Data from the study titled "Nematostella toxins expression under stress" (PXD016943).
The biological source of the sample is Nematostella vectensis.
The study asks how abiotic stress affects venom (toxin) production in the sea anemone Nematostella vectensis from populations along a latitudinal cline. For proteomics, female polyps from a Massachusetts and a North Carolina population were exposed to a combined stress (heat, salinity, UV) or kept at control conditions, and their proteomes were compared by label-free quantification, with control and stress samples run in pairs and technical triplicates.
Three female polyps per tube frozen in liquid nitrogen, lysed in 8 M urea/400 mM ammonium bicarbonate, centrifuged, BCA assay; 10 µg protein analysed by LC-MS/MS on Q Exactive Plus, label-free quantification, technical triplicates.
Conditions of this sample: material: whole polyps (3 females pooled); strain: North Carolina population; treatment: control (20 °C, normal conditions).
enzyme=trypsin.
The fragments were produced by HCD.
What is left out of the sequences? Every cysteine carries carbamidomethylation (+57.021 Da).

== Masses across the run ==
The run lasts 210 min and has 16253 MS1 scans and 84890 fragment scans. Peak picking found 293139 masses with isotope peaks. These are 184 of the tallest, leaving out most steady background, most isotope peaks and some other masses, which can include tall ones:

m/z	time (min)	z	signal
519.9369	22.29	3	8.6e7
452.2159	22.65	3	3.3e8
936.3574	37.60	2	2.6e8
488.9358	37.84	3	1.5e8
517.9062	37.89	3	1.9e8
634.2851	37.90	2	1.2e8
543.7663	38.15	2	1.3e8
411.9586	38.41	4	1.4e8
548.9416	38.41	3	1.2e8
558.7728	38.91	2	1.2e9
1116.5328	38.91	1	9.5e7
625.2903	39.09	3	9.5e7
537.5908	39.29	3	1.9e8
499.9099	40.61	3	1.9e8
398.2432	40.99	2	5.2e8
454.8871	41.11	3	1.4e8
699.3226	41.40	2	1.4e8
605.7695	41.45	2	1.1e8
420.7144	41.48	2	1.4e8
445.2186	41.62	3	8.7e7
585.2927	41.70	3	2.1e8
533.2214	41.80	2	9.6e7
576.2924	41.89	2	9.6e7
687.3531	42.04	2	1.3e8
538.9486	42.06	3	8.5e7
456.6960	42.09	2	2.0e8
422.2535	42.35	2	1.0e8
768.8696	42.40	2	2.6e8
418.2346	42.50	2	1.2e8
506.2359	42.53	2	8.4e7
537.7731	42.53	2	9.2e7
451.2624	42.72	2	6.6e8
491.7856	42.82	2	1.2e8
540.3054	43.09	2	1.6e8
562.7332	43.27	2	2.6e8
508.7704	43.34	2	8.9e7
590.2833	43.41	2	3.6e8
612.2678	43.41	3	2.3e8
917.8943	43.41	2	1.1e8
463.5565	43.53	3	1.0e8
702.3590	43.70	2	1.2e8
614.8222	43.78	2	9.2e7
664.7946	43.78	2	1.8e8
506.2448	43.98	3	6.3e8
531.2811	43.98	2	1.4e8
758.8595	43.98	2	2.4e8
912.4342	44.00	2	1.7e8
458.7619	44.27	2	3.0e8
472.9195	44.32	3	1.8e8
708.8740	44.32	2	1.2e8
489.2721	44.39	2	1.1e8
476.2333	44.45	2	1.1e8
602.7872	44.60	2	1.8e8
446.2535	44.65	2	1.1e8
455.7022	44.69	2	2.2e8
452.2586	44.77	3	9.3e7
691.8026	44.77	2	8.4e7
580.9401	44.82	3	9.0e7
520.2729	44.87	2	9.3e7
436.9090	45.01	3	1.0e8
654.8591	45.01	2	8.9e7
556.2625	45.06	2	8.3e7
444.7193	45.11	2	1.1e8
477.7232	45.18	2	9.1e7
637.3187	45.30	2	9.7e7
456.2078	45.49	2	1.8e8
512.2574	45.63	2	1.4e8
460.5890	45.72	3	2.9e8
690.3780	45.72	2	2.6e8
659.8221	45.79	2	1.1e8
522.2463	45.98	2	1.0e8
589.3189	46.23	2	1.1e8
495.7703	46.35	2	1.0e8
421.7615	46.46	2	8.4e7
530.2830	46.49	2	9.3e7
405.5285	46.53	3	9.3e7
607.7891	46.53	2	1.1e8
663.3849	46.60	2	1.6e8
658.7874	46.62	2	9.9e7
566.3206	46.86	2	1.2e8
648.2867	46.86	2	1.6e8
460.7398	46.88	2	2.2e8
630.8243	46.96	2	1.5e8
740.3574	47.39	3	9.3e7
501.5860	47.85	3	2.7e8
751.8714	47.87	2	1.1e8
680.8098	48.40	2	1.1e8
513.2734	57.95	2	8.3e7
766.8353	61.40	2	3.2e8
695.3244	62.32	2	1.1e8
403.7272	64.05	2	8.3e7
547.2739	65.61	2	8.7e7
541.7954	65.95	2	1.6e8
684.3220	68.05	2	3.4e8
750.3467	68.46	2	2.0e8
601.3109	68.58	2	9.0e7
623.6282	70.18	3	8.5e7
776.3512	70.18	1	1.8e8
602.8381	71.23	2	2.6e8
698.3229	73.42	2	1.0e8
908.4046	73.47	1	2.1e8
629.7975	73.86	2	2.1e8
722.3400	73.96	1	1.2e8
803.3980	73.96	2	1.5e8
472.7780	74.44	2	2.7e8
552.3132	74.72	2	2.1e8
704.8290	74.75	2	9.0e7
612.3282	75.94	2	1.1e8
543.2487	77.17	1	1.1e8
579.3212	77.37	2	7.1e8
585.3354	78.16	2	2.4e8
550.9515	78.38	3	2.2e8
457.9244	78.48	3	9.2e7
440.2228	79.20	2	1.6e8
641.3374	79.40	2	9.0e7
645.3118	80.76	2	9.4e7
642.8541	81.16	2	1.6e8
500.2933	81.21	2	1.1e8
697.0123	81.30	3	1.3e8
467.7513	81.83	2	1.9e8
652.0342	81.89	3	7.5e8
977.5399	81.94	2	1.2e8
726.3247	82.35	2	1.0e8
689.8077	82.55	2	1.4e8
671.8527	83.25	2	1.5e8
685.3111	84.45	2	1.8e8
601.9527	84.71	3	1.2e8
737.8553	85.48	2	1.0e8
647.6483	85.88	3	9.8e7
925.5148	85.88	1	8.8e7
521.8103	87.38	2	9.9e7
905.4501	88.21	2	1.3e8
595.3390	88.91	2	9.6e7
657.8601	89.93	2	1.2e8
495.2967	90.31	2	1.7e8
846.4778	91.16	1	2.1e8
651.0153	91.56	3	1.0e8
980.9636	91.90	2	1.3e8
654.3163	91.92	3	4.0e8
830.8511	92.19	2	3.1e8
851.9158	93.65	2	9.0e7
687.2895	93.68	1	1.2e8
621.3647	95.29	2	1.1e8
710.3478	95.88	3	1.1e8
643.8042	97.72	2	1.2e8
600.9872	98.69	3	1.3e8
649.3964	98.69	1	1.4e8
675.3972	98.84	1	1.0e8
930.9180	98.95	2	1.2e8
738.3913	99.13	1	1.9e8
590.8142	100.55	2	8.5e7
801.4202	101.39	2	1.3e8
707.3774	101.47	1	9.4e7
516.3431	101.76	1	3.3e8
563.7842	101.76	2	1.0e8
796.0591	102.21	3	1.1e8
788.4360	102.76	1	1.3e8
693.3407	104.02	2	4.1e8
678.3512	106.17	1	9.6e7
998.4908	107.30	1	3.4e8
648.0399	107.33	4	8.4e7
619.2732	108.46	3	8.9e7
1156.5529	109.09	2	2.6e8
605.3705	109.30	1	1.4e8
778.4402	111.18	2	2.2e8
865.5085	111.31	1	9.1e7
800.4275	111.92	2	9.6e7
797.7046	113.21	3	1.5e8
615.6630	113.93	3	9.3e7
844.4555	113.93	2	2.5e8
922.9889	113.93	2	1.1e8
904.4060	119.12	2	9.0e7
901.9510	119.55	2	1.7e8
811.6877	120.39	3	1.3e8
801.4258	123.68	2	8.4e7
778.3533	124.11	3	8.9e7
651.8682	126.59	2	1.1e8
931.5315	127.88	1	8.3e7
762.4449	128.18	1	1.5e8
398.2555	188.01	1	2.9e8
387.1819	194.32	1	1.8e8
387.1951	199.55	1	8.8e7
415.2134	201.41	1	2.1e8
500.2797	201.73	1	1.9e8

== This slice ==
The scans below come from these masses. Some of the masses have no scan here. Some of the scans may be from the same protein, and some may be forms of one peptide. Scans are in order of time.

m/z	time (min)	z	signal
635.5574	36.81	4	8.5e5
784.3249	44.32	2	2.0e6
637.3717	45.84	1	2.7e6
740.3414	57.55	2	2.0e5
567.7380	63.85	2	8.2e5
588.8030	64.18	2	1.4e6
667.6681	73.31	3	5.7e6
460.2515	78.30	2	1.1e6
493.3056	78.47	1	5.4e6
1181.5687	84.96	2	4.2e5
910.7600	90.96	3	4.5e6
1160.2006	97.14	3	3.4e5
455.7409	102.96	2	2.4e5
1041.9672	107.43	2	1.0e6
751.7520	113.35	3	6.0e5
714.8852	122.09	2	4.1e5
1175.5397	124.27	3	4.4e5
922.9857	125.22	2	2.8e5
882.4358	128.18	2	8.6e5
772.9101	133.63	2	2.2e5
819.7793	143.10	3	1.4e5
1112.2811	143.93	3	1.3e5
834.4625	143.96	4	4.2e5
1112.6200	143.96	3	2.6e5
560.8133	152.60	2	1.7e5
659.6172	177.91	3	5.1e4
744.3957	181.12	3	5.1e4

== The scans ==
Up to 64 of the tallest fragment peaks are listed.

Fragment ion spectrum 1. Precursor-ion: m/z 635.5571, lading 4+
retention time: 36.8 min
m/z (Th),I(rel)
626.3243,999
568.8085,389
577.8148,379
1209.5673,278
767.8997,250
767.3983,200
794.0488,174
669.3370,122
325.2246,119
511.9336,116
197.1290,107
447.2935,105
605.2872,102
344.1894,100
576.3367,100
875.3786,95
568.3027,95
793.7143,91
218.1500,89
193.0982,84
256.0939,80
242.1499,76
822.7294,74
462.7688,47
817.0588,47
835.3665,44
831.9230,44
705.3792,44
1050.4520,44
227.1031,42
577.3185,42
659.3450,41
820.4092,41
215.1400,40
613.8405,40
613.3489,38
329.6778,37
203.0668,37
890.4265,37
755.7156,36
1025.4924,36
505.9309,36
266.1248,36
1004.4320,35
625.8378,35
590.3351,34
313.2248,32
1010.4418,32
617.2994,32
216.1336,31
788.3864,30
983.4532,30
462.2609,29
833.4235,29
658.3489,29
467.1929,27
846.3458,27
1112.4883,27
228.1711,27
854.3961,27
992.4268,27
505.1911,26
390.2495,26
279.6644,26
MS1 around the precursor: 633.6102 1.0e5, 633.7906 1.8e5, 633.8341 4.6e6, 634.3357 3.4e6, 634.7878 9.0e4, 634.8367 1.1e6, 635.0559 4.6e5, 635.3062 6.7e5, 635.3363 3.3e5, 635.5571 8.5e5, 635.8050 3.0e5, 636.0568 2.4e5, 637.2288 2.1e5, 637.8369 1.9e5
Fragment ions: 1209.5673 -> y10; 767.8997 -> y13²⁺ iso1; 767.3983 -> y13²⁺; 794.0488 -> y20³⁺ iso1; 669.3370 -> y11²⁺; 325.2246 -> int. PVK; 511.9336 -> y13³⁺; 447.2935 -> y4; 605.2872 -> y10²⁺; 344.1894 -> y6-H2O²⁺; 576.3367 -> y5; 875.3786 -> b8; 793.7143 -> y20³⁺; 218.1500 -> y2; 256.0939 -> b3-H2O; 822.7294 -> y21³⁺; 831.9230 -> y14²⁺; 705.3792 -> y6; 820.4092 -> y7; 1004.4320 -> b9; 617.2994 -> b6; 279.6644 -> y5-H2O²⁺
Proposed peptide: ASDSKQEEEPVKPEYDEETKAK with an M+2 precursor (prob. 0.99)

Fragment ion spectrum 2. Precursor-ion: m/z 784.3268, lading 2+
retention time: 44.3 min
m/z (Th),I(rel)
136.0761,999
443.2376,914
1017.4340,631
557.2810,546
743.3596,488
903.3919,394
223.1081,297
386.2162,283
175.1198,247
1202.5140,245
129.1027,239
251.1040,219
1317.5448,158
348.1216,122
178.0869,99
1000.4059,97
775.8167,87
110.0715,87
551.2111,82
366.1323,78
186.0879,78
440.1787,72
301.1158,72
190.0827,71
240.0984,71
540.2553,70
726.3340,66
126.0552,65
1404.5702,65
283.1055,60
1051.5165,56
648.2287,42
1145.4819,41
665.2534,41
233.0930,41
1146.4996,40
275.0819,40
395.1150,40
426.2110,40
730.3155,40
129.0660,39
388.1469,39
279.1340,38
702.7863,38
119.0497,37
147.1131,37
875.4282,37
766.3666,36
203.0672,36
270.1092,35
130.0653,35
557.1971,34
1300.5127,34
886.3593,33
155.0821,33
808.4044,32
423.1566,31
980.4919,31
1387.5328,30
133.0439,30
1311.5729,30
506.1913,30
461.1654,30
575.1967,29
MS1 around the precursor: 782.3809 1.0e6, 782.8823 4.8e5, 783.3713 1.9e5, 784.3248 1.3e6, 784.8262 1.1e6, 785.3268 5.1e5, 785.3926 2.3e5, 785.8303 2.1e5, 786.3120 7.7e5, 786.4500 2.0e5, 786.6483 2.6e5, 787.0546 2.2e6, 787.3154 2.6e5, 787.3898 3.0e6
Fragment ions: 136.0761 -> imm(Y); 443.2376 -> y4; 1017.4340 -> y8; 557.2810 -> y5; 743.3596 -> y6; 903.3919 -> y7; 223.1081 -> a2; 386.2162 -> y3; 175.1198 -> y1; 1202.5140 -> y10; 251.1040 -> b2; 1317.5448 -> y11; 348.1216 -> b3-H2O; 1000.4059 -> y8-NH3; 775.8167 -> p-NH3²⁺; 551.2111 -> b5; 366.1323 -> b3; 186.0879 -> int. GQ; 301.1158 -> int. DGQ; 540.2553 -> y5-NH3; 726.3340 -> y6-NH3; 1404.5702 -> y12; 648.2287 -> b6-NH3; 665.2534 -> b6; 233.0930 -> b2-H2O; 275.0819 -> int. NC; 426.2110 -> y4-NH3; 388.1469 -> int. SDGQ; 702.7863 -> y12²⁺; 203.0672 -> int. SD; 1300.5127 -> y11-NH3; 886.3593 -> y7-NH3; 155.0821 -> int. GP; 423.1566 -> b4; 133.0439 -> imm(C(cam)); 461.1654 -> int. NCW
Proposed peptide: YSDGQNCWNGPNR (prob. 0.99)

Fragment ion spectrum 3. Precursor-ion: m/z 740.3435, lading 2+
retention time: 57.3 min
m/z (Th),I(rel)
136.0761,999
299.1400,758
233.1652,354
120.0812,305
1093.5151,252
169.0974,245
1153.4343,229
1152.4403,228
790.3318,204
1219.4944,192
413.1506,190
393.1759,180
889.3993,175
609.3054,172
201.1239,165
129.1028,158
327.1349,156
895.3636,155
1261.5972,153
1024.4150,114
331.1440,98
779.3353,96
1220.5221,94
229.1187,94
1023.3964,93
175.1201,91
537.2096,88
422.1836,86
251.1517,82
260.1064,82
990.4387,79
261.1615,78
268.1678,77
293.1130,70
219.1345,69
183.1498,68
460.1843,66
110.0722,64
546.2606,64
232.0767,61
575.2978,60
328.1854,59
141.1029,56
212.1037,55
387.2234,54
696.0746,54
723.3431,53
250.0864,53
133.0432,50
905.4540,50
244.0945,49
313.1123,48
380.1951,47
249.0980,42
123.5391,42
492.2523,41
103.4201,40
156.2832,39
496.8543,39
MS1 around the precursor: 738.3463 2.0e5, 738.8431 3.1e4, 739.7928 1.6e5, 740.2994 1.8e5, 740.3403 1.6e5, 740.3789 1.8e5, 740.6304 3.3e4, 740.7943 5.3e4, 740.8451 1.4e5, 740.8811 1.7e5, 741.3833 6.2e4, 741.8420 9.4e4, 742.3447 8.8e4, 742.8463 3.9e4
Fragment ions: 233.1652 -> a2; 120.0812 -> imm(F); 790.3318 -> y6; 1219.4944 -> y10; 889.3993 -> y7; 175.1201 -> y1; 990.4387 -> y8; 261.1615 -> b2; 546.2606 -> y4
Proposed peptide: LFNDTVDEDQQR (prob. 0.99)

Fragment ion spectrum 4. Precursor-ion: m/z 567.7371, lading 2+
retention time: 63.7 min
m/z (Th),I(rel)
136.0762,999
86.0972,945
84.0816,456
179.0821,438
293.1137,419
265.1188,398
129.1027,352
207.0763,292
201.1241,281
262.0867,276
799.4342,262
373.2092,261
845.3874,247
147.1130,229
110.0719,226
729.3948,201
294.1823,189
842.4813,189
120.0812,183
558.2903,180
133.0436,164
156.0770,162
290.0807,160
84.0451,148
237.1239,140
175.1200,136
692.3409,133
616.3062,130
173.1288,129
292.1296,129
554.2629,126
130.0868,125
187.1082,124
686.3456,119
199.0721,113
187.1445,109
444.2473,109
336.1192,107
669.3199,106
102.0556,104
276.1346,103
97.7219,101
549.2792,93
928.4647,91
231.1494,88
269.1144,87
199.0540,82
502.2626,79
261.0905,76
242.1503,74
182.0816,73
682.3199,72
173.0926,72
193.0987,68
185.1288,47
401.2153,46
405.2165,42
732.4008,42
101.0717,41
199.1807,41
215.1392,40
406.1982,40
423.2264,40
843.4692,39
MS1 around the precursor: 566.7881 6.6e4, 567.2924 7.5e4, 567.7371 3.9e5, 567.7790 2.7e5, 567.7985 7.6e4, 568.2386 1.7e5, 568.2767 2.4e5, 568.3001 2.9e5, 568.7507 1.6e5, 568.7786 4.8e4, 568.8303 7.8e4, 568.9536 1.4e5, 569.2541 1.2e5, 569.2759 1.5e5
Fragment ions: 136.0762 -> imm(Y); 84.0816 -> imm(K-NH3); 129.1027 -> y1-H2O; 262.0867 -> a2; 845.3874 -> y6; 147.1130 -> y1; 294.1823 -> y2; 120.0812 -> imm(F); 133.0436 -> a1; 290.0807 -> b2; 84.0451 -> imm(E-H2O); 554.2629 -> y4; 130.0868 -> y1-NH3; 102.0556 -> imm(E); 682.3199 -> y5; 405.2165 -> y3-H2O; 101.0717 -> imm(Q); 406.1982 -> y3-NH3; 423.2264 -> y3
Proposed peptide: CEYQMEFK (prob. 0.99)

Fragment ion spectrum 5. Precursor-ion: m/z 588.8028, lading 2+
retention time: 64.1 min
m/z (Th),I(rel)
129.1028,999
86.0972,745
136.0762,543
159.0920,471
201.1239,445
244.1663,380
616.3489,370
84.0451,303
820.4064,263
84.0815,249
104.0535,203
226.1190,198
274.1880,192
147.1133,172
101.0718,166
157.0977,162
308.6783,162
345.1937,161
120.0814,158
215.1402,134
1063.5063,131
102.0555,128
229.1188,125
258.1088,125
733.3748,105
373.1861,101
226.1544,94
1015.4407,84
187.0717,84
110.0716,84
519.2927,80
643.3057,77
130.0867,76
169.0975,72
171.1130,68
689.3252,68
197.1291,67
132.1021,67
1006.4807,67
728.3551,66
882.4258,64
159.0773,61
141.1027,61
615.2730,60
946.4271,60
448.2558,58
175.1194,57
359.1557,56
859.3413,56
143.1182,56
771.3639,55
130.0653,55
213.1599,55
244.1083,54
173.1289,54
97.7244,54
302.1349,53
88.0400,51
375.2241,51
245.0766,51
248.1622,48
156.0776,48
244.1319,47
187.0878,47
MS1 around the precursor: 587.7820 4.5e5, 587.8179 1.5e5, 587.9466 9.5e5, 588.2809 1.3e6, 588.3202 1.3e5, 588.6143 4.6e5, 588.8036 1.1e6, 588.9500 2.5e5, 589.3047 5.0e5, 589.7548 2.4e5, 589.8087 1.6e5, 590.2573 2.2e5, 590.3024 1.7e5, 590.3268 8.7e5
Fragment ions: 129.1028 -> y1-H2O; 86.0972 -> imm(L/I); 159.0920 -> imm(W); 84.0451 -> imm(E-H2O); 820.4064 -> y7; 84.0815 -> imm(K-NH3); 147.1133 -> y1; 101.0718 -> imm(Q); 1063.5063 -> y9; 102.0555 -> imm(E); 733.3748 -> y6; 130.0867 -> y1-NH3; 171.1130 -> b2; 1006.4807 -> y8; 359.1557 -> int. TQE; 143.1182 -> a2; 375.2241 -> y3
Proposed peptide: LGWSTQEVEK (prob. 0.99)

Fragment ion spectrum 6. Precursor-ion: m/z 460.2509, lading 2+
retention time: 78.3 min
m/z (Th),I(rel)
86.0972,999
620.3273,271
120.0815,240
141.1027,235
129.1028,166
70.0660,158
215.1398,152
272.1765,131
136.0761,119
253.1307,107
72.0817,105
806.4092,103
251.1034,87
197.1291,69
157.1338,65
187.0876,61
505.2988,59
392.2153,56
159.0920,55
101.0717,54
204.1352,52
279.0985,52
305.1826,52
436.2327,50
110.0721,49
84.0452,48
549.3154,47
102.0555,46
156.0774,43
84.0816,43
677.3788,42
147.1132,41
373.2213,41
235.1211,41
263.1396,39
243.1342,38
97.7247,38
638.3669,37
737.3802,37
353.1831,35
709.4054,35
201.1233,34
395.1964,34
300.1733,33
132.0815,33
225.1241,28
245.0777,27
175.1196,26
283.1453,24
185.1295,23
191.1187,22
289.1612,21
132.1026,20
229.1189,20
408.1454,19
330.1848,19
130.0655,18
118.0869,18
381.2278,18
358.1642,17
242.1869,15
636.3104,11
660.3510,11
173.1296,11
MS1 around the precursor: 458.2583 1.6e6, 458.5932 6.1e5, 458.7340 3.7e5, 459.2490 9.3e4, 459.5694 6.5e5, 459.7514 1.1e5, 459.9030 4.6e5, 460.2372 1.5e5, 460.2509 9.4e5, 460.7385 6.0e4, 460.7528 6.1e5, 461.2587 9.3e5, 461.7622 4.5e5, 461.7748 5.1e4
Fragment ions: 86.0972 -> imm(L/I); 620.3273 -> y6; 129.1028 -> y1-H2O; 272.1765 -> a2; 806.4092 -> y7; 505.2988 -> y5; 159.0920 -> imm(W); 204.1352 -> y2; 84.0816 -> imm(K-NH3); 147.1132 -> y1; 395.1964 -> y7-NH3²⁺; 300.1733 -> b2
Proposed peptide: LWDTLSGK (prob. 0.75)

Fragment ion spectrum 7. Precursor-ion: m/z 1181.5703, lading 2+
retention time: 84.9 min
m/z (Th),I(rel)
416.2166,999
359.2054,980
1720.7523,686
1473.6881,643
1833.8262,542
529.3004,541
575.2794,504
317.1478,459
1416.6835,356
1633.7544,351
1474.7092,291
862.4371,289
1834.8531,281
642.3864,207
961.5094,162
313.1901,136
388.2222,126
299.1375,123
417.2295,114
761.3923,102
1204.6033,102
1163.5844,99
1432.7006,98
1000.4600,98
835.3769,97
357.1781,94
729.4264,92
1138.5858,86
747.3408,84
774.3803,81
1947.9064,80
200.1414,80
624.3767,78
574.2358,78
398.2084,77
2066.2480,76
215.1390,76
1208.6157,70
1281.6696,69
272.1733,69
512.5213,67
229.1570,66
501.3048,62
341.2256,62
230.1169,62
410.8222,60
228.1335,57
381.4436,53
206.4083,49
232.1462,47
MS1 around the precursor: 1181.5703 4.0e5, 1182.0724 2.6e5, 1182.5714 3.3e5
Fragment ions: 416.2166 -> b4; 359.2054 -> y3; 1720.7523 -> y16; 1473.6881 -> y14; 1833.8262 -> y17; 529.3004 -> b5; 575.2794 -> y5; 317.1478 -> b3; 1416.6835 -> y13; 1633.7544 -> y15; 862.4371 -> y8; 642.3864 -> b6; 961.5094 -> y9; 388.2222 -> a4; 299.1375 -> b3-H2O; 761.3923 -> y7; 1204.6033 -> y11; 729.4264 -> b7; 200.1414 -> int. QV-CO; 624.3767 -> b6-H2O; 398.2084 -> b4-H2O; 501.3048 -> a5; 230.1169 -> int. TQ; 228.1335 -> int. QV
Proposed peptide: STQVILSCGPDNEVTSVSEPSR (prob. 0.99)

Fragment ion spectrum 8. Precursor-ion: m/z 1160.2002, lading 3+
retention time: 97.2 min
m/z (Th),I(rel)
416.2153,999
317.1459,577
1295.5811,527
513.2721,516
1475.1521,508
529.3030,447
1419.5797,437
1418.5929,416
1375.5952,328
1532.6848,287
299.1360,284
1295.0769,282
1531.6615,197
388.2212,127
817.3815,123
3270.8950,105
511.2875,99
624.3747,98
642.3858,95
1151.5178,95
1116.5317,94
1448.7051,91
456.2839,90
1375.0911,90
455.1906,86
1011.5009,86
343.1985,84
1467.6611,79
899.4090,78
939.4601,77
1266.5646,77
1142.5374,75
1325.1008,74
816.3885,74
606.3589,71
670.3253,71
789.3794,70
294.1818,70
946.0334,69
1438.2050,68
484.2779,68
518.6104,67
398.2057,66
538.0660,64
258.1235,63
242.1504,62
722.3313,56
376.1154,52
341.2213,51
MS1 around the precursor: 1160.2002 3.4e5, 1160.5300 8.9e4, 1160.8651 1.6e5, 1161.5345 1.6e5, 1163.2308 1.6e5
Fragment ions: 416.2153 -> b4; 317.1459 -> b3; 1295.5811 -> y22²⁺ iso1; 1475.1521 -> y25²⁺; 529.3030 -> b5; 1418.5929 -> y24²⁺; 1375.5952 -> y23²⁺ iso1; 299.1360 -> b3-H2O; 1295.0769 -> y22²⁺; 1531.6615 -> y26²⁺; 388.2212 -> a4; 511.2875 -> b5-H2O; 624.3747 -> b6-H2O; 642.3858 -> b6; 1151.5178 -> y19-H2O²⁺; 1375.0911 -> y23²⁺; 1266.5646 -> y21²⁺; 294.1818 -> y2; 398.2057 -> b4-H2O; 341.2213 -> int. QVI
Proposed peptide: STQVILSCGPDNEVTSVSEPSRCEYQMEFK with an M+1 precursor (prob. 0.90)

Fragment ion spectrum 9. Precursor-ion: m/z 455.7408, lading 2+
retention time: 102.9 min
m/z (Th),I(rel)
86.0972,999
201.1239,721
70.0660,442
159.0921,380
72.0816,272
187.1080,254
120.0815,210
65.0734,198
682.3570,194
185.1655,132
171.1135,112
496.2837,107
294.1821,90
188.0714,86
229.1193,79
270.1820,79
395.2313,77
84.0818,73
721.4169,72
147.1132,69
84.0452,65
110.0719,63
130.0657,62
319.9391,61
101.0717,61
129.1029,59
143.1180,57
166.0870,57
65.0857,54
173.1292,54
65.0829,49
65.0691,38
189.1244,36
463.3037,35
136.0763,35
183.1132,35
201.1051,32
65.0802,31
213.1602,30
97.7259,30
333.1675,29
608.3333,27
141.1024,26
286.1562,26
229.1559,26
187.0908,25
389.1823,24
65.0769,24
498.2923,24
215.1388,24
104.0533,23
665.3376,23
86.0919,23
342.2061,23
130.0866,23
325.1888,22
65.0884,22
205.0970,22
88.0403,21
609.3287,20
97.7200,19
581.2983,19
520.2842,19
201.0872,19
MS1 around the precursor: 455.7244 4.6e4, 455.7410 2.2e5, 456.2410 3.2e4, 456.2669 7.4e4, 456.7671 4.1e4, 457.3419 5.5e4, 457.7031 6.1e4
Fragment ions: 86.0972 -> imm(L/I); 201.1239 -> a2; 159.0921 -> imm(W); 120.0815 -> imm(F); 682.3570 -> y5; 496.2837 -> y4; 294.1821 -> y2; 229.1193 -> b2; 395.2313 -> y3; 84.0818 -> imm(K-NH3); 147.1132 -> y1; 129.1029 -> y1-H2O; 333.1675 -> y5-NH3²⁺; 389.1823 -> int. WTT; 665.3376 -> y5-NH3; 130.0866 -> y1-NH3; 88.0403 -> a1
Proposed peptide: DLWTTFK (prob. 0.95)

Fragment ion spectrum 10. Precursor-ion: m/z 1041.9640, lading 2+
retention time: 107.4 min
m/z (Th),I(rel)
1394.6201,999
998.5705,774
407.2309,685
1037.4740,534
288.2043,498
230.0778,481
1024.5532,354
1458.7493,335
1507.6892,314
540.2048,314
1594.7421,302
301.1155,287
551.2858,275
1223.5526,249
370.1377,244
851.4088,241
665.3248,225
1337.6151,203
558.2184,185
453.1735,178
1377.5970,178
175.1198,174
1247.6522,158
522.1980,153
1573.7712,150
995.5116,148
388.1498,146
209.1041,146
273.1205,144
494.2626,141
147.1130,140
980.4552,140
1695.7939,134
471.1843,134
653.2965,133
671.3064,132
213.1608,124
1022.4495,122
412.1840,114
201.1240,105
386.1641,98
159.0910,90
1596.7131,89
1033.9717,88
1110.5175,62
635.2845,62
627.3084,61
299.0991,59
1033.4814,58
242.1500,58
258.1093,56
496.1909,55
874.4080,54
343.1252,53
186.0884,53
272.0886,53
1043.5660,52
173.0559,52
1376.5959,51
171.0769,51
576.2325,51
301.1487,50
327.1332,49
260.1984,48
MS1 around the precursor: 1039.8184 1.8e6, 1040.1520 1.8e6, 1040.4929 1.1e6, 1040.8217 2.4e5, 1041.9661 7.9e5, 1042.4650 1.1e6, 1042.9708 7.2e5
Fragment ions: 1394.6201 -> y12; 407.2309 -> y3; 1037.4740 -> y9; 230.0778 -> b3; 1507.6892 -> y13; 1594.7421 -> y14; 301.1155 -> b4; 551.2858 -> y5; 1223.5526 -> y10; 370.1377 -> b5-H2O; 851.4088 -> y7; 665.3248 -> y6; 1337.6151 -> y11; 558.2184 -> b7-H2O; 1377.5970 -> y12-NH3; 388.1498 -> b5; 273.1205 -> a4; 494.2626 -> y4; 147.1130 -> y1; 980.4552 -> y8; 1695.7939 -> y15; 471.1843 -> b6-H2O; 671.3064 -> b8-H2O; 201.1240 -> int. SI; 159.0910 -> imm(W); 186.0884 -> int. GGA; 173.0559 -> b2; 1376.5959 -> y12-H2O; 576.2325 -> b7
Proposed peptide: DGGASTSIGNWGEWNGSPYK (prob. 0.99)

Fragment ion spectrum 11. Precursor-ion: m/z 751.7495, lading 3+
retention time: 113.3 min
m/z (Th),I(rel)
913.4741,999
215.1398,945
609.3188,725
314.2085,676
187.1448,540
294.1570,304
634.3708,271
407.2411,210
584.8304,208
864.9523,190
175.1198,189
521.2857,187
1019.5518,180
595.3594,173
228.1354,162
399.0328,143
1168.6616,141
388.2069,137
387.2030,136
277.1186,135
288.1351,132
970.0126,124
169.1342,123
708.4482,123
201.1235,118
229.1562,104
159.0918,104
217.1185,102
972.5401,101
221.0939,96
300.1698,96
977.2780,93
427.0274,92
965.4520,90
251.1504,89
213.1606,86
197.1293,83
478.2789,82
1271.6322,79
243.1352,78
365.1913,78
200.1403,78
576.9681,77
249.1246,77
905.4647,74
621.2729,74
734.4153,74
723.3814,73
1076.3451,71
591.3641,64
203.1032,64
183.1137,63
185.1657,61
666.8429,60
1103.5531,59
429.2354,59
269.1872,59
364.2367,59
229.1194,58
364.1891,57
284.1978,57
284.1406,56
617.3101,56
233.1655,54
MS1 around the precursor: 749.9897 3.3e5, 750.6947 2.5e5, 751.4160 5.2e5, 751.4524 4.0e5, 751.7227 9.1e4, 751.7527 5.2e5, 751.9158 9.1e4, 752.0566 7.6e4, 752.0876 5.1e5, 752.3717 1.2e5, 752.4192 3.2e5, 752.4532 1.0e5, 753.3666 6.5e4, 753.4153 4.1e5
Fragment ions: 913.4741 -> y16²⁺; 215.1398 -> b2; 314.2085 -> b3; 187.1448 -> a2; 864.9523 -> y15²⁺; 175.1198 -> y1; 1019.5518 -> y18²⁺; 970.0126 -> y17²⁺; 159.0918 -> imm(W); 300.1698 -> int. WI; 213.1606 -> int. LV; 197.1293 -> b2-H2O; 723.3814 -> y13²⁺; 185.1657 -> int. LV-CO; 666.8429 -> y12²⁺; 284.1406 -> int. PW; 617.3101 -> y11²⁺
Proposed peptide: TLVLPPWIVYPSQRPGGSER with an M+1 precursor (prob. 0.90)

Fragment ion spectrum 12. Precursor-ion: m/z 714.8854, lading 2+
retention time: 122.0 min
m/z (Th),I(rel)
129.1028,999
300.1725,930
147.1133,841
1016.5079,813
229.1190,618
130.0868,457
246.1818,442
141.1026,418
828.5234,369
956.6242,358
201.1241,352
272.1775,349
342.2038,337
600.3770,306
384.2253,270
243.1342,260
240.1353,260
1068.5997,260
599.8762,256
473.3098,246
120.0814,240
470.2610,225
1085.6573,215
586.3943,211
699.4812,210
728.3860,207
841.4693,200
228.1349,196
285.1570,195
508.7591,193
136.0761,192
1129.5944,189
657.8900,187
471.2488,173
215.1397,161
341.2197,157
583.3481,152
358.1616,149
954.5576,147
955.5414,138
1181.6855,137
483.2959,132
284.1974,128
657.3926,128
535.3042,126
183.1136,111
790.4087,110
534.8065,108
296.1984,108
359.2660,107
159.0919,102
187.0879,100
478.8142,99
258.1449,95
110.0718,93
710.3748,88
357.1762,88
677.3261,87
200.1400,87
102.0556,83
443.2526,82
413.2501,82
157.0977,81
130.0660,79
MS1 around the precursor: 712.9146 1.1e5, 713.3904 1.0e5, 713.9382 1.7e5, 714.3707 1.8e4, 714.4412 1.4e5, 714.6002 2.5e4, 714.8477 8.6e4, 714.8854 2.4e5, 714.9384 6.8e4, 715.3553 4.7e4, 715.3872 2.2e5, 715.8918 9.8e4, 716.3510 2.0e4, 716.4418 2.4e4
Fragment ions: 129.1028 -> y1-H2O; 300.1725 -> b2; 147.1133 -> y1; 1016.5079 -> y8; 130.0868 -> y1-NH3; 272.1775 -> a2; 508.7591 -> y8²⁺; 1129.5944 -> y9; 790.4087 -> y6; 159.0919 -> imm(W); 258.1449 -> y2-H2O; 677.3261 -> y5; 102.0556 -> imm(E); 413.2501 -> b3
Proposed peptide: IWLPEITNWEK (prob. 0.99)
Probable co-eluting peptide: LDLEKEIINLVK (2+, m/z 713.94): 229.1190 -> b2; 246.1818 -> y2; 342.2038 -> b3; 359.2660 -> y3; 471.2488 -> b4; 473.3098 -> y4; 586.3943 -> y5; 699.4812 -> y6; 728.3860 -> b6; 828.5234 -> y7; 841.4693 -> b7; 954.5576 -> b8; 1068.5997 -> b9; 1085.6573 -> y9; 1181.6855 -> b10

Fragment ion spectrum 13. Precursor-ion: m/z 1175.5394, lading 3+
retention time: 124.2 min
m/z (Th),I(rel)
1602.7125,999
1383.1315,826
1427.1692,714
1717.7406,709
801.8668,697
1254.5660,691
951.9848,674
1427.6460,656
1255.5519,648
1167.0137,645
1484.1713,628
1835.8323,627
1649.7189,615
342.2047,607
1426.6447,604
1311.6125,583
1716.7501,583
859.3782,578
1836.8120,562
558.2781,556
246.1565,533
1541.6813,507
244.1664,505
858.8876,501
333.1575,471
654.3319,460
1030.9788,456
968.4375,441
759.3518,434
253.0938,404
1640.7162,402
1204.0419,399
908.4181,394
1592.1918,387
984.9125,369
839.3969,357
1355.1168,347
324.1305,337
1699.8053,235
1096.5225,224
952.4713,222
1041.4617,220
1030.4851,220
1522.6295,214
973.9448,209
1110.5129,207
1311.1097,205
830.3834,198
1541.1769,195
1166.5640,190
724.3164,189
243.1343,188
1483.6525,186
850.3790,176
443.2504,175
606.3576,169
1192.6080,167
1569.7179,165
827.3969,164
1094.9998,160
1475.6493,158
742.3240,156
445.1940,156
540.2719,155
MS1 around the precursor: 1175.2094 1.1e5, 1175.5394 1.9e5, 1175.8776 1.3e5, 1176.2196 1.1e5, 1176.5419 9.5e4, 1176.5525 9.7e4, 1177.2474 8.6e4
Fragment ions: 1602.7125 -> y13; 1383.1315 -> y24²⁺; 1717.7406 -> y14 iso1; 801.8668 -> y13²⁺; 1254.5660 -> y21²⁺; 1484.1713 -> y26²⁺; 1649.7189 -> y29²⁺; 342.2047 -> b3; 1426.6447 -> y25²⁺; 1311.6125 -> y22²⁺ iso1; 1716.7501 -> y14; 558.2781 -> b5; 246.1565 -> y2; 1541.6813 -> y27²⁺; 858.8876 -> y14²⁺; 1030.9788 -> y17²⁺ iso1; 968.4375 -> y8; 1640.7162 -> y29-H2O²⁺; 1204.0419 -> y20²⁺; 908.4181 -> y15²⁺; 1592.1918 -> y28²⁺; 839.3969 -> y7; 1096.5225 -> y9; 1030.4851 -> y17²⁺; 973.9448 -> y16²⁺; 1311.1097 -> y22²⁺; 243.1343 -> int. EL; 850.3790 -> y14-NH3²⁺; 443.2504 -> b4; 1094.9998 -> y18²⁺; 1475.6493 -> b26²⁺; 742.3240 -> b7-H2O; 445.1940 -> int. LDTD; 540.2719 -> b5-H2O
Proposed peptide: LLDTDN(+0.98)SGSLTSMELMVNPYMDKEYTAEEAR (prob. 0.90); LLDTDNSGSLTSMELMVNPYMDKEYTAEEAR with an M+1 precursor (prob. 0.10)

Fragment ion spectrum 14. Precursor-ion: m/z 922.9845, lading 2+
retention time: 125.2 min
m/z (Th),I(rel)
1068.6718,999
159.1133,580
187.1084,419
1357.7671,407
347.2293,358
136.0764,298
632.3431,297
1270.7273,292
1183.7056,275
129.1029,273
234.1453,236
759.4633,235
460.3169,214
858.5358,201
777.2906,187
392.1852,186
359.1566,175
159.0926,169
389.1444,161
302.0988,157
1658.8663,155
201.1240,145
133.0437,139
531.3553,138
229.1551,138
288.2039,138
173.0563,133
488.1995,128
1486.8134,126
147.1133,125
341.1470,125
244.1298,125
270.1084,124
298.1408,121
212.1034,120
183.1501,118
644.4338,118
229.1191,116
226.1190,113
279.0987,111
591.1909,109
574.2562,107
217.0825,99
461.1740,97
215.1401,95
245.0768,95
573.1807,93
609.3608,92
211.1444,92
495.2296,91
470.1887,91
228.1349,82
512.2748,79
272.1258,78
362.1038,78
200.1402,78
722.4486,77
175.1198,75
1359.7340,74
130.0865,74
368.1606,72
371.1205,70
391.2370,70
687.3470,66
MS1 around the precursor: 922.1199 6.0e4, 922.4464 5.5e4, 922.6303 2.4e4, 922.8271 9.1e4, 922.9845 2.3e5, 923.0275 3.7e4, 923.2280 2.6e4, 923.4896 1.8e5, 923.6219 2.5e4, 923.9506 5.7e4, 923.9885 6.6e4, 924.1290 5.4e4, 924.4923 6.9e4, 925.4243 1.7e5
Fragment ions: 1068.6718 -> y10; 159.1133 -> a2; 187.1084 -> b2; 1357.7671 -> y13; 347.2293 -> y3; 1270.7273 -> y12; 1183.7056 -> y11; 129.1029 -> y1-H2O; 234.1453 -> y2; 759.4633 -> y7; 460.3169 -> y4; 858.5358 -> y8; 777.2906 -> b8; 359.1566 -> b4; 302.0988 -> int. GDE; 1658.8663 -> y16; 201.1240 -> int. LS; 531.3553 -> y5; 173.0563 -> int. GD; 488.1995 -> b5; 1486.8134 -> y14; 147.1133 -> y1; 341.1470 -> b4-H2O; 244.1298 -> b3; 183.1501 -> int. PI-CO; 644.4338 -> y6; 229.1191 -> int. DL; 226.1190 -> b3-H2O; 217.0825 -> int. ES; 245.0768 -> int. DE; 609.3608 -> int. PIVDLA; 211.1444 -> int. PI; 470.1887 -> b5-H2O; 272.1258 -> int. VGD; 130.0865 -> y1-NH3
Proposed peptide: SVGDESSDPIVDLAILSK (prob. 0.99)

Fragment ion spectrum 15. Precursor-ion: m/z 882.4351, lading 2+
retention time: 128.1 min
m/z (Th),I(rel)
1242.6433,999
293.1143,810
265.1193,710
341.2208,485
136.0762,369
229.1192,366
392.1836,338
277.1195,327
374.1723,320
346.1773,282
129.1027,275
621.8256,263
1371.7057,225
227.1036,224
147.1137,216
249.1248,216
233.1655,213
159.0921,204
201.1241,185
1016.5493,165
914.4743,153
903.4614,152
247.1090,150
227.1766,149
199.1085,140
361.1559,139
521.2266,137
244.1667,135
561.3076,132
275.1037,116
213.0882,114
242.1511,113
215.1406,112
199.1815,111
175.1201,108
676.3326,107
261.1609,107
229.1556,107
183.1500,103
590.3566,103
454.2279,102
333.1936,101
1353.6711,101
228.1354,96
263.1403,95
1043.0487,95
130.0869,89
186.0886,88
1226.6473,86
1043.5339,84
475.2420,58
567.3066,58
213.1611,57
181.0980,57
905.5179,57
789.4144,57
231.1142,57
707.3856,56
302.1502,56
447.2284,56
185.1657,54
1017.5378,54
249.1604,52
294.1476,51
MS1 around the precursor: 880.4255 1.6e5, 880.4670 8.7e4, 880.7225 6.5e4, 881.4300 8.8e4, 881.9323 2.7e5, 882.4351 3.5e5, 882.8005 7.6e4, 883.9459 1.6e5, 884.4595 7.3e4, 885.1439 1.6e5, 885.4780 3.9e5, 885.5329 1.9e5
Fragment ions: 1242.6433 -> y10; 293.1143 -> b2; 265.1193 -> a2; 341.2208 -> int. LNI; 136.0762 -> imm(Y); 229.1192 -> int. VE; 392.1836 -> b3; 374.1723 -> b3-H2O; 129.1027 -> y1-H2O; 621.8256 -> y10²⁺; 227.1036 -> int. EP; 147.1137 -> y1; 159.0921 -> imm(W); 201.1241 -> int. VE-CO; 1016.5493 -> y8; 903.4614 -> y7; 199.1085 -> int. EP-CO; 521.2266 -> b4; 561.3076 -> y4; 275.1037 -> b2-H2O; 676.3326 -> y5; 333.1936 -> y2; 1353.6711 -> y11-H2O; 228.1354 -> int. LN; 263.1403 -> int. YV; 130.0869 -> y1-NH3; 789.4144 -> y6
Proposed peptide: EYVEPELNIDDLWK with an M+1 precursor (prob. 0.99)

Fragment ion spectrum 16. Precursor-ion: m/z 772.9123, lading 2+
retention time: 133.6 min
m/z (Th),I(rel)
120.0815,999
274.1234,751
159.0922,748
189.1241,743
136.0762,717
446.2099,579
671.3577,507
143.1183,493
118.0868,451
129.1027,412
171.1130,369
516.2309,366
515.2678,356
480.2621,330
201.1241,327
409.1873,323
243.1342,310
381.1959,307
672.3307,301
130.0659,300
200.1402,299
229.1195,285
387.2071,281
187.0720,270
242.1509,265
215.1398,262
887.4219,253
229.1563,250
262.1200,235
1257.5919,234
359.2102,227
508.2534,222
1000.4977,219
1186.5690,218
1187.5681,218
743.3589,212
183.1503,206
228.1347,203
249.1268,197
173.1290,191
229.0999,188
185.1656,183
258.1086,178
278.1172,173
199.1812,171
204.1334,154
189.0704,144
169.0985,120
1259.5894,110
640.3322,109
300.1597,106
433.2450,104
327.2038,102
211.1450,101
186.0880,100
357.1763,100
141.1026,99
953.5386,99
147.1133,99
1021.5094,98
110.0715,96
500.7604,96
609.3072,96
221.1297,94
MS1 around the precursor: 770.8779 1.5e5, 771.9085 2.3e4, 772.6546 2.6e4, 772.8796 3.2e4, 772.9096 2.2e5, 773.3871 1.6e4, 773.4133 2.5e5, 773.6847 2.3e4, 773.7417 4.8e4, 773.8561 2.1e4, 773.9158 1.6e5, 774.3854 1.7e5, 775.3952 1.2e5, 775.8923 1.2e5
Fragment ions: -
Proposed peptide: unassigned

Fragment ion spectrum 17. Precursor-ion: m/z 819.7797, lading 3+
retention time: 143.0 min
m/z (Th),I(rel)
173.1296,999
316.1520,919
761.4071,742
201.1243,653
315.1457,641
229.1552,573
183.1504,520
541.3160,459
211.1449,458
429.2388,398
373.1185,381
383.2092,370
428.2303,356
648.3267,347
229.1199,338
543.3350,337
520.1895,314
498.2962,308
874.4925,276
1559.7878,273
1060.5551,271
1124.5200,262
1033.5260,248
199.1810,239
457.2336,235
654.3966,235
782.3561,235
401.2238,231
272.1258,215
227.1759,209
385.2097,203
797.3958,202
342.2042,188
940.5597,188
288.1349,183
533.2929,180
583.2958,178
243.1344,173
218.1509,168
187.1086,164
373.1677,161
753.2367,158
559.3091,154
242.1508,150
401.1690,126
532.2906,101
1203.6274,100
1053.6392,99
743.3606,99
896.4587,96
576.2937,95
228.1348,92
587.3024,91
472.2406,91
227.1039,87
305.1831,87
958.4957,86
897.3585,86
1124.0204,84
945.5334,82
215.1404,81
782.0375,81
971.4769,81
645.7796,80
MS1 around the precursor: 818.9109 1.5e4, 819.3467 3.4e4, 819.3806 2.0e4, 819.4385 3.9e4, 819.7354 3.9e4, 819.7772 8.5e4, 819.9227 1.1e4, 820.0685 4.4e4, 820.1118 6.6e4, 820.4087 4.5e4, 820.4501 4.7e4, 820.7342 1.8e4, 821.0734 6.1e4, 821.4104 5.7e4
Fragment ions: 173.1296 -> a2; 316.1520 -> b3; 761.4071 -> y7; 201.1243 -> b2; 429.2388 -> b4; 648.3267 -> y6; 498.2962 -> b9²⁺; 874.4925 -> y8; 1559.7878 -> y15; 1060.5551 -> y10; 457.2336 -> int. DLLD; 342.2042 -> int. IDL; 533.2929 -> y5; 218.1509 -> y2; 401.1690 -> int. PSTD; 305.1831 -> y3; 958.4957 -> y18²⁺; 945.5334 -> y9
Proposed peptide: SIDLLDLKPSTDVDAILDDISAK (prob. 0.99)

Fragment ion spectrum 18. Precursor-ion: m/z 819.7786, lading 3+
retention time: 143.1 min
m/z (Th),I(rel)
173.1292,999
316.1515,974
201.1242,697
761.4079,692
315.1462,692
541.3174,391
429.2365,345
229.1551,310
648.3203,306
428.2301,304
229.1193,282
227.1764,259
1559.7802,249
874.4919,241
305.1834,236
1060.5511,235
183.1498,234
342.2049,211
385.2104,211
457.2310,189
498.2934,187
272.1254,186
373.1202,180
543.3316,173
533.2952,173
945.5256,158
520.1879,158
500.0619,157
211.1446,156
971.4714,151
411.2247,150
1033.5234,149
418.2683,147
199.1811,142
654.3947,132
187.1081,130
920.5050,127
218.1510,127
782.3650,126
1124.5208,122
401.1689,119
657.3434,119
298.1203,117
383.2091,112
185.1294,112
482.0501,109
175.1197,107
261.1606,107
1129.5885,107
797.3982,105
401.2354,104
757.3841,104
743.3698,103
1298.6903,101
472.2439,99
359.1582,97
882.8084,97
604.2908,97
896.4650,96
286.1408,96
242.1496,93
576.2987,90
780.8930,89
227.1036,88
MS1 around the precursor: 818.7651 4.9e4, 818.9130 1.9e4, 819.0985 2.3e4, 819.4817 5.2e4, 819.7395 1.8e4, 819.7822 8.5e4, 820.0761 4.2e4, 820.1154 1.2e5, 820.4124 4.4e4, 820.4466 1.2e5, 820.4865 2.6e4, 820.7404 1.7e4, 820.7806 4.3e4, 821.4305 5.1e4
The same precursor as scan 17 and at about the same time. Shared peaks include that scan's y3, y5, y6, y7, y8, y9, y10 and y15.
Fragment ions: 173.1292 -> a2; 316.1515 -> b3; 201.1242 -> b2; 761.4079 -> y7; 429.2365 -> b4; 648.3203 -> y6; 229.1193 -> int. ID; 227.1764 -> int. LL; 1559.7802 -> y15; 874.4919 -> y8; 305.1834 -> y3; 1060.5511 -> y10; 342.2049 -> int. IDL; 457.2310 -> int. DLLD; 498.2934 -> b9²⁺; 533.2952 -> y5; 945.5256 -> y9; 411.2247 -> b4-H2O; 418.2683 -> y4; 199.1811 -> int. LL-CO; 218.1510 -> y2; 401.1689 -> int. PSTD; 657.3434 -> b6; 185.1294 -> int. AI; 1298.6903 -> b12; 286.1408 -> int. PST
Proposed peptide: SIDLLDLKPSTDVDAILDDISAK (prob. 0.99)

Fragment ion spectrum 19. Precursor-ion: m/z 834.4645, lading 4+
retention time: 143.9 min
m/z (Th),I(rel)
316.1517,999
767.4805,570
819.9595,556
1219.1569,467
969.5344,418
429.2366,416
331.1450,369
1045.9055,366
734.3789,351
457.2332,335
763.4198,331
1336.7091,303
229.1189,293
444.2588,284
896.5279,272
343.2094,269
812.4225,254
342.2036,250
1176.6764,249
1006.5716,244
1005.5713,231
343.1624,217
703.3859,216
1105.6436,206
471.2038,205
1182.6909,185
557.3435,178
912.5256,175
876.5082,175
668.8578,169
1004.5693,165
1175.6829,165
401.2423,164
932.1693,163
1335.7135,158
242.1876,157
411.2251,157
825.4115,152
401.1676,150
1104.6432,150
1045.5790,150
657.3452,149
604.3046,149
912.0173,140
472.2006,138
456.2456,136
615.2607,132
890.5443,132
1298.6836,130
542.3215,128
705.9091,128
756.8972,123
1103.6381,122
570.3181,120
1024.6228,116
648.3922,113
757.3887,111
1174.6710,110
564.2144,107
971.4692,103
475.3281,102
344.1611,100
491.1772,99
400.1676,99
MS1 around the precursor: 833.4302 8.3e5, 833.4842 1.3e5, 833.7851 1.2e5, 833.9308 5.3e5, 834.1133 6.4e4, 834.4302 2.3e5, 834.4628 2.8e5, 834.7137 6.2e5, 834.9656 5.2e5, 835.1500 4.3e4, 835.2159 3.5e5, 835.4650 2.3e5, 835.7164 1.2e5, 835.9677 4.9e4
Relative to scan 17, this peptide measures about 877.51 Da heavier. The peaks in common include that scan's b3 and b4. Shifted by that mass: that scan's y3 to 1182.6909 (y11 here).
Fragment ions: 316.1517 -> b3; 767.4805 -> y7; 819.9595 -> y15²⁺; 1219.1569 -> y23²⁺; 969.5344 -> y18²⁺; 429.2366 -> b4; 1045.9055 -> y29³⁺ iso1; 457.2332 -> int. DLLD; 763.4198 -> y14²⁺; 229.1189 -> int. ID; 444.2588 -> y4; 896.5279 -> y8; 343.2094 -> y3; 342.2036 -> int. IDL; 1182.6909 -> y11; 557.3435 -> y5; 912.5256 -> y17²⁺ iso1; 876.5082 -> y16²⁺; 401.2423 -> a4; 242.1876 -> int. LK; 411.2251 -> b4-H2O; 401.1676 -> int. PSTD; 1045.5790 -> y29³⁺; 657.3452 -> b6; 912.0173 -> y17²⁺; 615.2607 -> int. PSTDVD; 1298.6836 -> b12; 542.3215 -> b5; 705.9091 -> y13²⁺; 756.8972 -> b14²⁺; 1024.6228 -> y9; 648.3922 -> y12²⁺
Proposed peptide: SIDLLDLKPSTDVDAILDDISAKEPLITPAR (prob. 0.99)

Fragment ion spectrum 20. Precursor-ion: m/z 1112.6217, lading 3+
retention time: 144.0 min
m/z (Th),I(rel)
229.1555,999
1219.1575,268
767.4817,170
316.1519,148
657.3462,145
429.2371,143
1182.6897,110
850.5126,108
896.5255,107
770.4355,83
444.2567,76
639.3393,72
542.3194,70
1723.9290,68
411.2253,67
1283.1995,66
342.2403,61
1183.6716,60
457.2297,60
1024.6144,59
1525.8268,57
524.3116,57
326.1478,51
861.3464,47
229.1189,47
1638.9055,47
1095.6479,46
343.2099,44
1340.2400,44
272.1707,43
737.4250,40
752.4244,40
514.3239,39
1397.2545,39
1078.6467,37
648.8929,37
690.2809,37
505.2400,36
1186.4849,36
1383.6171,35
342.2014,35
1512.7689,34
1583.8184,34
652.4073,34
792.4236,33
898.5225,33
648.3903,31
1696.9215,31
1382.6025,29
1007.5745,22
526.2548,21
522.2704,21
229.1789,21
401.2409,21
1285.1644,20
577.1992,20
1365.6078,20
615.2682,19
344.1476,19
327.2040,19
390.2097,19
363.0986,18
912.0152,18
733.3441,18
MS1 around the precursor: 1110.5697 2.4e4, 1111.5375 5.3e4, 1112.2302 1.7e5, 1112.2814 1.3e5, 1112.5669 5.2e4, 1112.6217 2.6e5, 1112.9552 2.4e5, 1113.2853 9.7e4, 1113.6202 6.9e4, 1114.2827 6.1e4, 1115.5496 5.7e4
Fragment ions: 1219.1575 -> y23²⁺; 767.4817 -> y7; 316.1519 -> b3; 657.3462 -> b6; 429.2371 -> b4; 1182.6897 -> y11; 896.5255 -> y8; 770.4355 -> b7; 444.2567 -> y4; 639.3393 -> b6-H2O; 542.3194 -> b5; 411.2253 -> b4-H2O; 1283.1995 -> y24²⁺; 1183.6716 -> b11; 457.2297 -> int. DLLD; 1024.6144 -> y9; 1525.8268 -> y14; 524.3116 -> b5-H2O; 229.1189 -> int. ID; 1638.9055 -> y15; 1095.6479 -> y10; 343.2099 -> y3; 752.4244 -> b7-H2O; 514.3239 -> a5; 1397.2545 -> y26²⁺; 1078.6467 -> y10-NH3; 648.8929 -> y12²⁺ iso1; 342.2014 -> int. IDL; 1512.7689 -> b14; 1583.8184 -> b15; 652.4073 -> y6-H2O; 792.4236 -> b15²⁺; 898.5225 -> b8; 648.3903 -> y12²⁺; 1696.9215 -> b16; 1007.5745 -> y9-NH3; 401.2409 -> a4; 615.2682 -> int. PSTDVD; 344.1476 -> int. LDD; 327.2040 -> y6-NH3²⁺; 912.0152 -> y17²⁺
Proposed peptide: SIDLLDLKPSTDVDAILDDISAKEPLITPAR with an M+1 precursor (prob. 0.90)

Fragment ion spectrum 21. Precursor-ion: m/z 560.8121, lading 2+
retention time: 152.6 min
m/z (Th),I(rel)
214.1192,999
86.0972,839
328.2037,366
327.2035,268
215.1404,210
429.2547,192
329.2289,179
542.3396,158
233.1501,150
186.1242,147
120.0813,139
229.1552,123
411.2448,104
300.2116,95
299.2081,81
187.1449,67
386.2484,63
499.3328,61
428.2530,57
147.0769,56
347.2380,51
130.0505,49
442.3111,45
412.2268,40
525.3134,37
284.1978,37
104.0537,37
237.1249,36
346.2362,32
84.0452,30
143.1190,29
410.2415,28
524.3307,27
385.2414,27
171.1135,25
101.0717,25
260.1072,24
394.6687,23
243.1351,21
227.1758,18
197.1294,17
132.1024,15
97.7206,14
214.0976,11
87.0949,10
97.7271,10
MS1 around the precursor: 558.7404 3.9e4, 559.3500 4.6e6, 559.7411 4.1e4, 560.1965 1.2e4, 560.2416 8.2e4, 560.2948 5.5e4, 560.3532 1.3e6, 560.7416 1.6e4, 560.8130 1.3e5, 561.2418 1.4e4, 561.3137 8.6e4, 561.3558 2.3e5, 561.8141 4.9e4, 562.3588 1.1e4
Fragment ions: -
Proposed peptide: unknown

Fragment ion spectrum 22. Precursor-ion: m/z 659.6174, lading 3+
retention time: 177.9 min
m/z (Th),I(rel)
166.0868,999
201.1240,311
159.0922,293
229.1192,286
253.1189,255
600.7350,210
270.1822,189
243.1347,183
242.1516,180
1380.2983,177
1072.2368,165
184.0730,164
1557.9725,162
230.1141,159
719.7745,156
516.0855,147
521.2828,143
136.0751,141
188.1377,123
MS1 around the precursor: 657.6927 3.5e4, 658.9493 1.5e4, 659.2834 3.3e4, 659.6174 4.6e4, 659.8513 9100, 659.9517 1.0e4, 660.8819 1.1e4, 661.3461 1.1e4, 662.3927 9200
Fragment ions: -
Proposed peptide: no peptide assigned

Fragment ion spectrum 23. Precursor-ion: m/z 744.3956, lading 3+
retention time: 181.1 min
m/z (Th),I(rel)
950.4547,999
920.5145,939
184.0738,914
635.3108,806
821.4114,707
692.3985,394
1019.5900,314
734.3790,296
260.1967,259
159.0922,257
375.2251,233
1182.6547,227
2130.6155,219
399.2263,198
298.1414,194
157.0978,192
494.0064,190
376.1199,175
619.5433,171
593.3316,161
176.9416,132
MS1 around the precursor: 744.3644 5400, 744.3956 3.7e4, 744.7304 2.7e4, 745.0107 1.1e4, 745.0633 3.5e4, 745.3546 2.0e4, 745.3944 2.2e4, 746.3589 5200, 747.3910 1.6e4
Fragment ions: 950.4547 -> y8; 920.5145 -> b9; 635.3108 -> y5; 821.4114 -> y7; 692.3985 -> b7; 1019.5900 -> b10; 734.3790 -> y6; 260.1967 -> y2; 375.2251 -> y3; 1182.6547 -> b11; 399.2263 -> int. GILD; 376.1199 -> int. MED; 593.3316 -> int. PDPIGI
Proposed peptide: VPDPIGILDVYVESVMEDIK (prob. 0.99)

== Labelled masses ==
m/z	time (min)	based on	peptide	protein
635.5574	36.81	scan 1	ASDSKQEEEPVKPEYDEETKAK with an M+2 precursor	Glucosidase 2 subunit beta (A7SJQ2)
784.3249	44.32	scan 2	YSDGQNCWNGPNR	Glucosidase 2 subunit beta (A7SJQ2)
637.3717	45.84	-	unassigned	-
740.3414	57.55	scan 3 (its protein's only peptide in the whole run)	LFNDTVDEDQQR	Uncharacterized protein (A7S9R2) (rests on one peptide)
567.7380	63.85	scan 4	CEYQMEFK	Glucosidase 2 subunit beta (A7SJQ2)
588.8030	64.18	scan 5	LGWSTQEVEK	Uncharacterized protein (A7S8D5)
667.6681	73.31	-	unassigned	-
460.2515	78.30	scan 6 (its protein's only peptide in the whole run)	LWDTLSGK (uncertain)	Gem-associated protein 5 second beta-propeller domain-containing protein (A7SGH2), if the peptide is right (rests on one peptide)
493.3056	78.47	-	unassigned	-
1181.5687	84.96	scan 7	STQVILSCGPDNEVTSVSEPSR	Glucosidase 2 subunit beta (A7SJQ2)
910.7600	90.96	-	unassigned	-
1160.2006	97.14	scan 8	STQVILSCGPDNEVTSVSEPSRCEYQMEFK with an M+1 precursor	Glucosidase 2 subunit beta (A7SJQ2)
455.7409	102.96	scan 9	DLWTTFK	Glucosidase 2 subunit beta (A7SJQ2)
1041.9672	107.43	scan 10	DGGASTSIGNWGEWNGSPYK	Glucosidase 2 subunit beta (A7SJQ2)
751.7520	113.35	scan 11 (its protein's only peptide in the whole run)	TLVLPPWIVYPSQRPGGSER with an M+1 precursor	GDP-fucose protein O-fucosyltransferase 1 (A7SNE9) (rests on one peptide)
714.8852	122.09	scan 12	IWLPEITNWEK	Uncharacterized protein (A7S8D5)
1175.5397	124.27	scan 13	LLDTDN(+0.98)SGSLTSMELMVNPYMDKEYTAEEAR	Glucosidase 2 subunit beta (A7SJQ2)
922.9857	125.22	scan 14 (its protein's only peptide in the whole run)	SVGDESSDPIVDLAILSK	GDP-fucose protein O-fucosyltransferase 1 (A7SNE9) (rests on one peptide)
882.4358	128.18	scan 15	EYVEPELNIDDLWK with an M+1 precursor	Suppressor of Ty 6 homolog (A7SRR7)
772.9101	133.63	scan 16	unassigned	-
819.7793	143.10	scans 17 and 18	SIDLLDLKPSTDVDAILDDISAK	Dynein assembly factor with WD repeat domains 1 (A7SN68)
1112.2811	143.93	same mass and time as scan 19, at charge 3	SIDLLDLKPSTDVDAILDDISAKEPLITPAR	Dynein assembly factor with WD repeat domains 1 (A7SN68)
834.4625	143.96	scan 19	SIDLLDLKPSTDVDAILDDISAKEPLITPAR	Dynein assembly factor with WD repeat domains 1 (A7SN68)
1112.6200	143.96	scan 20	SIDLLDLKPSTDVDAILDDISAKEPLITPAR with an M+1 precursor	Dynein assembly factor with WD repeat domains 1 (A7SN68)
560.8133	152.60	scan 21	unassigned	-
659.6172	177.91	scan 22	unassigned	-
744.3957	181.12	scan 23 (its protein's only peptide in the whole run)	VPDPIGILDVYVESVMEDIK	C2H2-type domain-containing protein (A7S9P2) (rests on one peptide)

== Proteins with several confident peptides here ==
- Scans 1, 2, 4, 7, 8, 9, 10 and 13: 8 peptides of Glucosidase 2 subunit beta (NEMVEDRAFT_v1g245724, A7SJQ2). These scans cover residues 229-259, 276-282, 355-376, 449-468 and 474-516 of its 532 residues.
- Scans 5 and 12: 2 peptides of Uncharacterized protein (NEMVEDRAFT_v1g243542, A7S8D5). These scans cover residues 20-30 and 112-121 of its 379 residues.
- Scans 11 and 14: 2 peptides of GDP-fucose protein O-fucosyltransferase 1 (NEMVEDRAFT_v1g124761, A7SNE9). These scans cover residues 48-67 and 311-328 of its 362 residues.
- Scans 17, 18, 19 and 20: 2 peptides of Dynein assembly factor with WD repeat domains 1 (NEMVEDRAFT_v1g237381, A7SN68). These scans cover residues 29-59 of its 415 residues.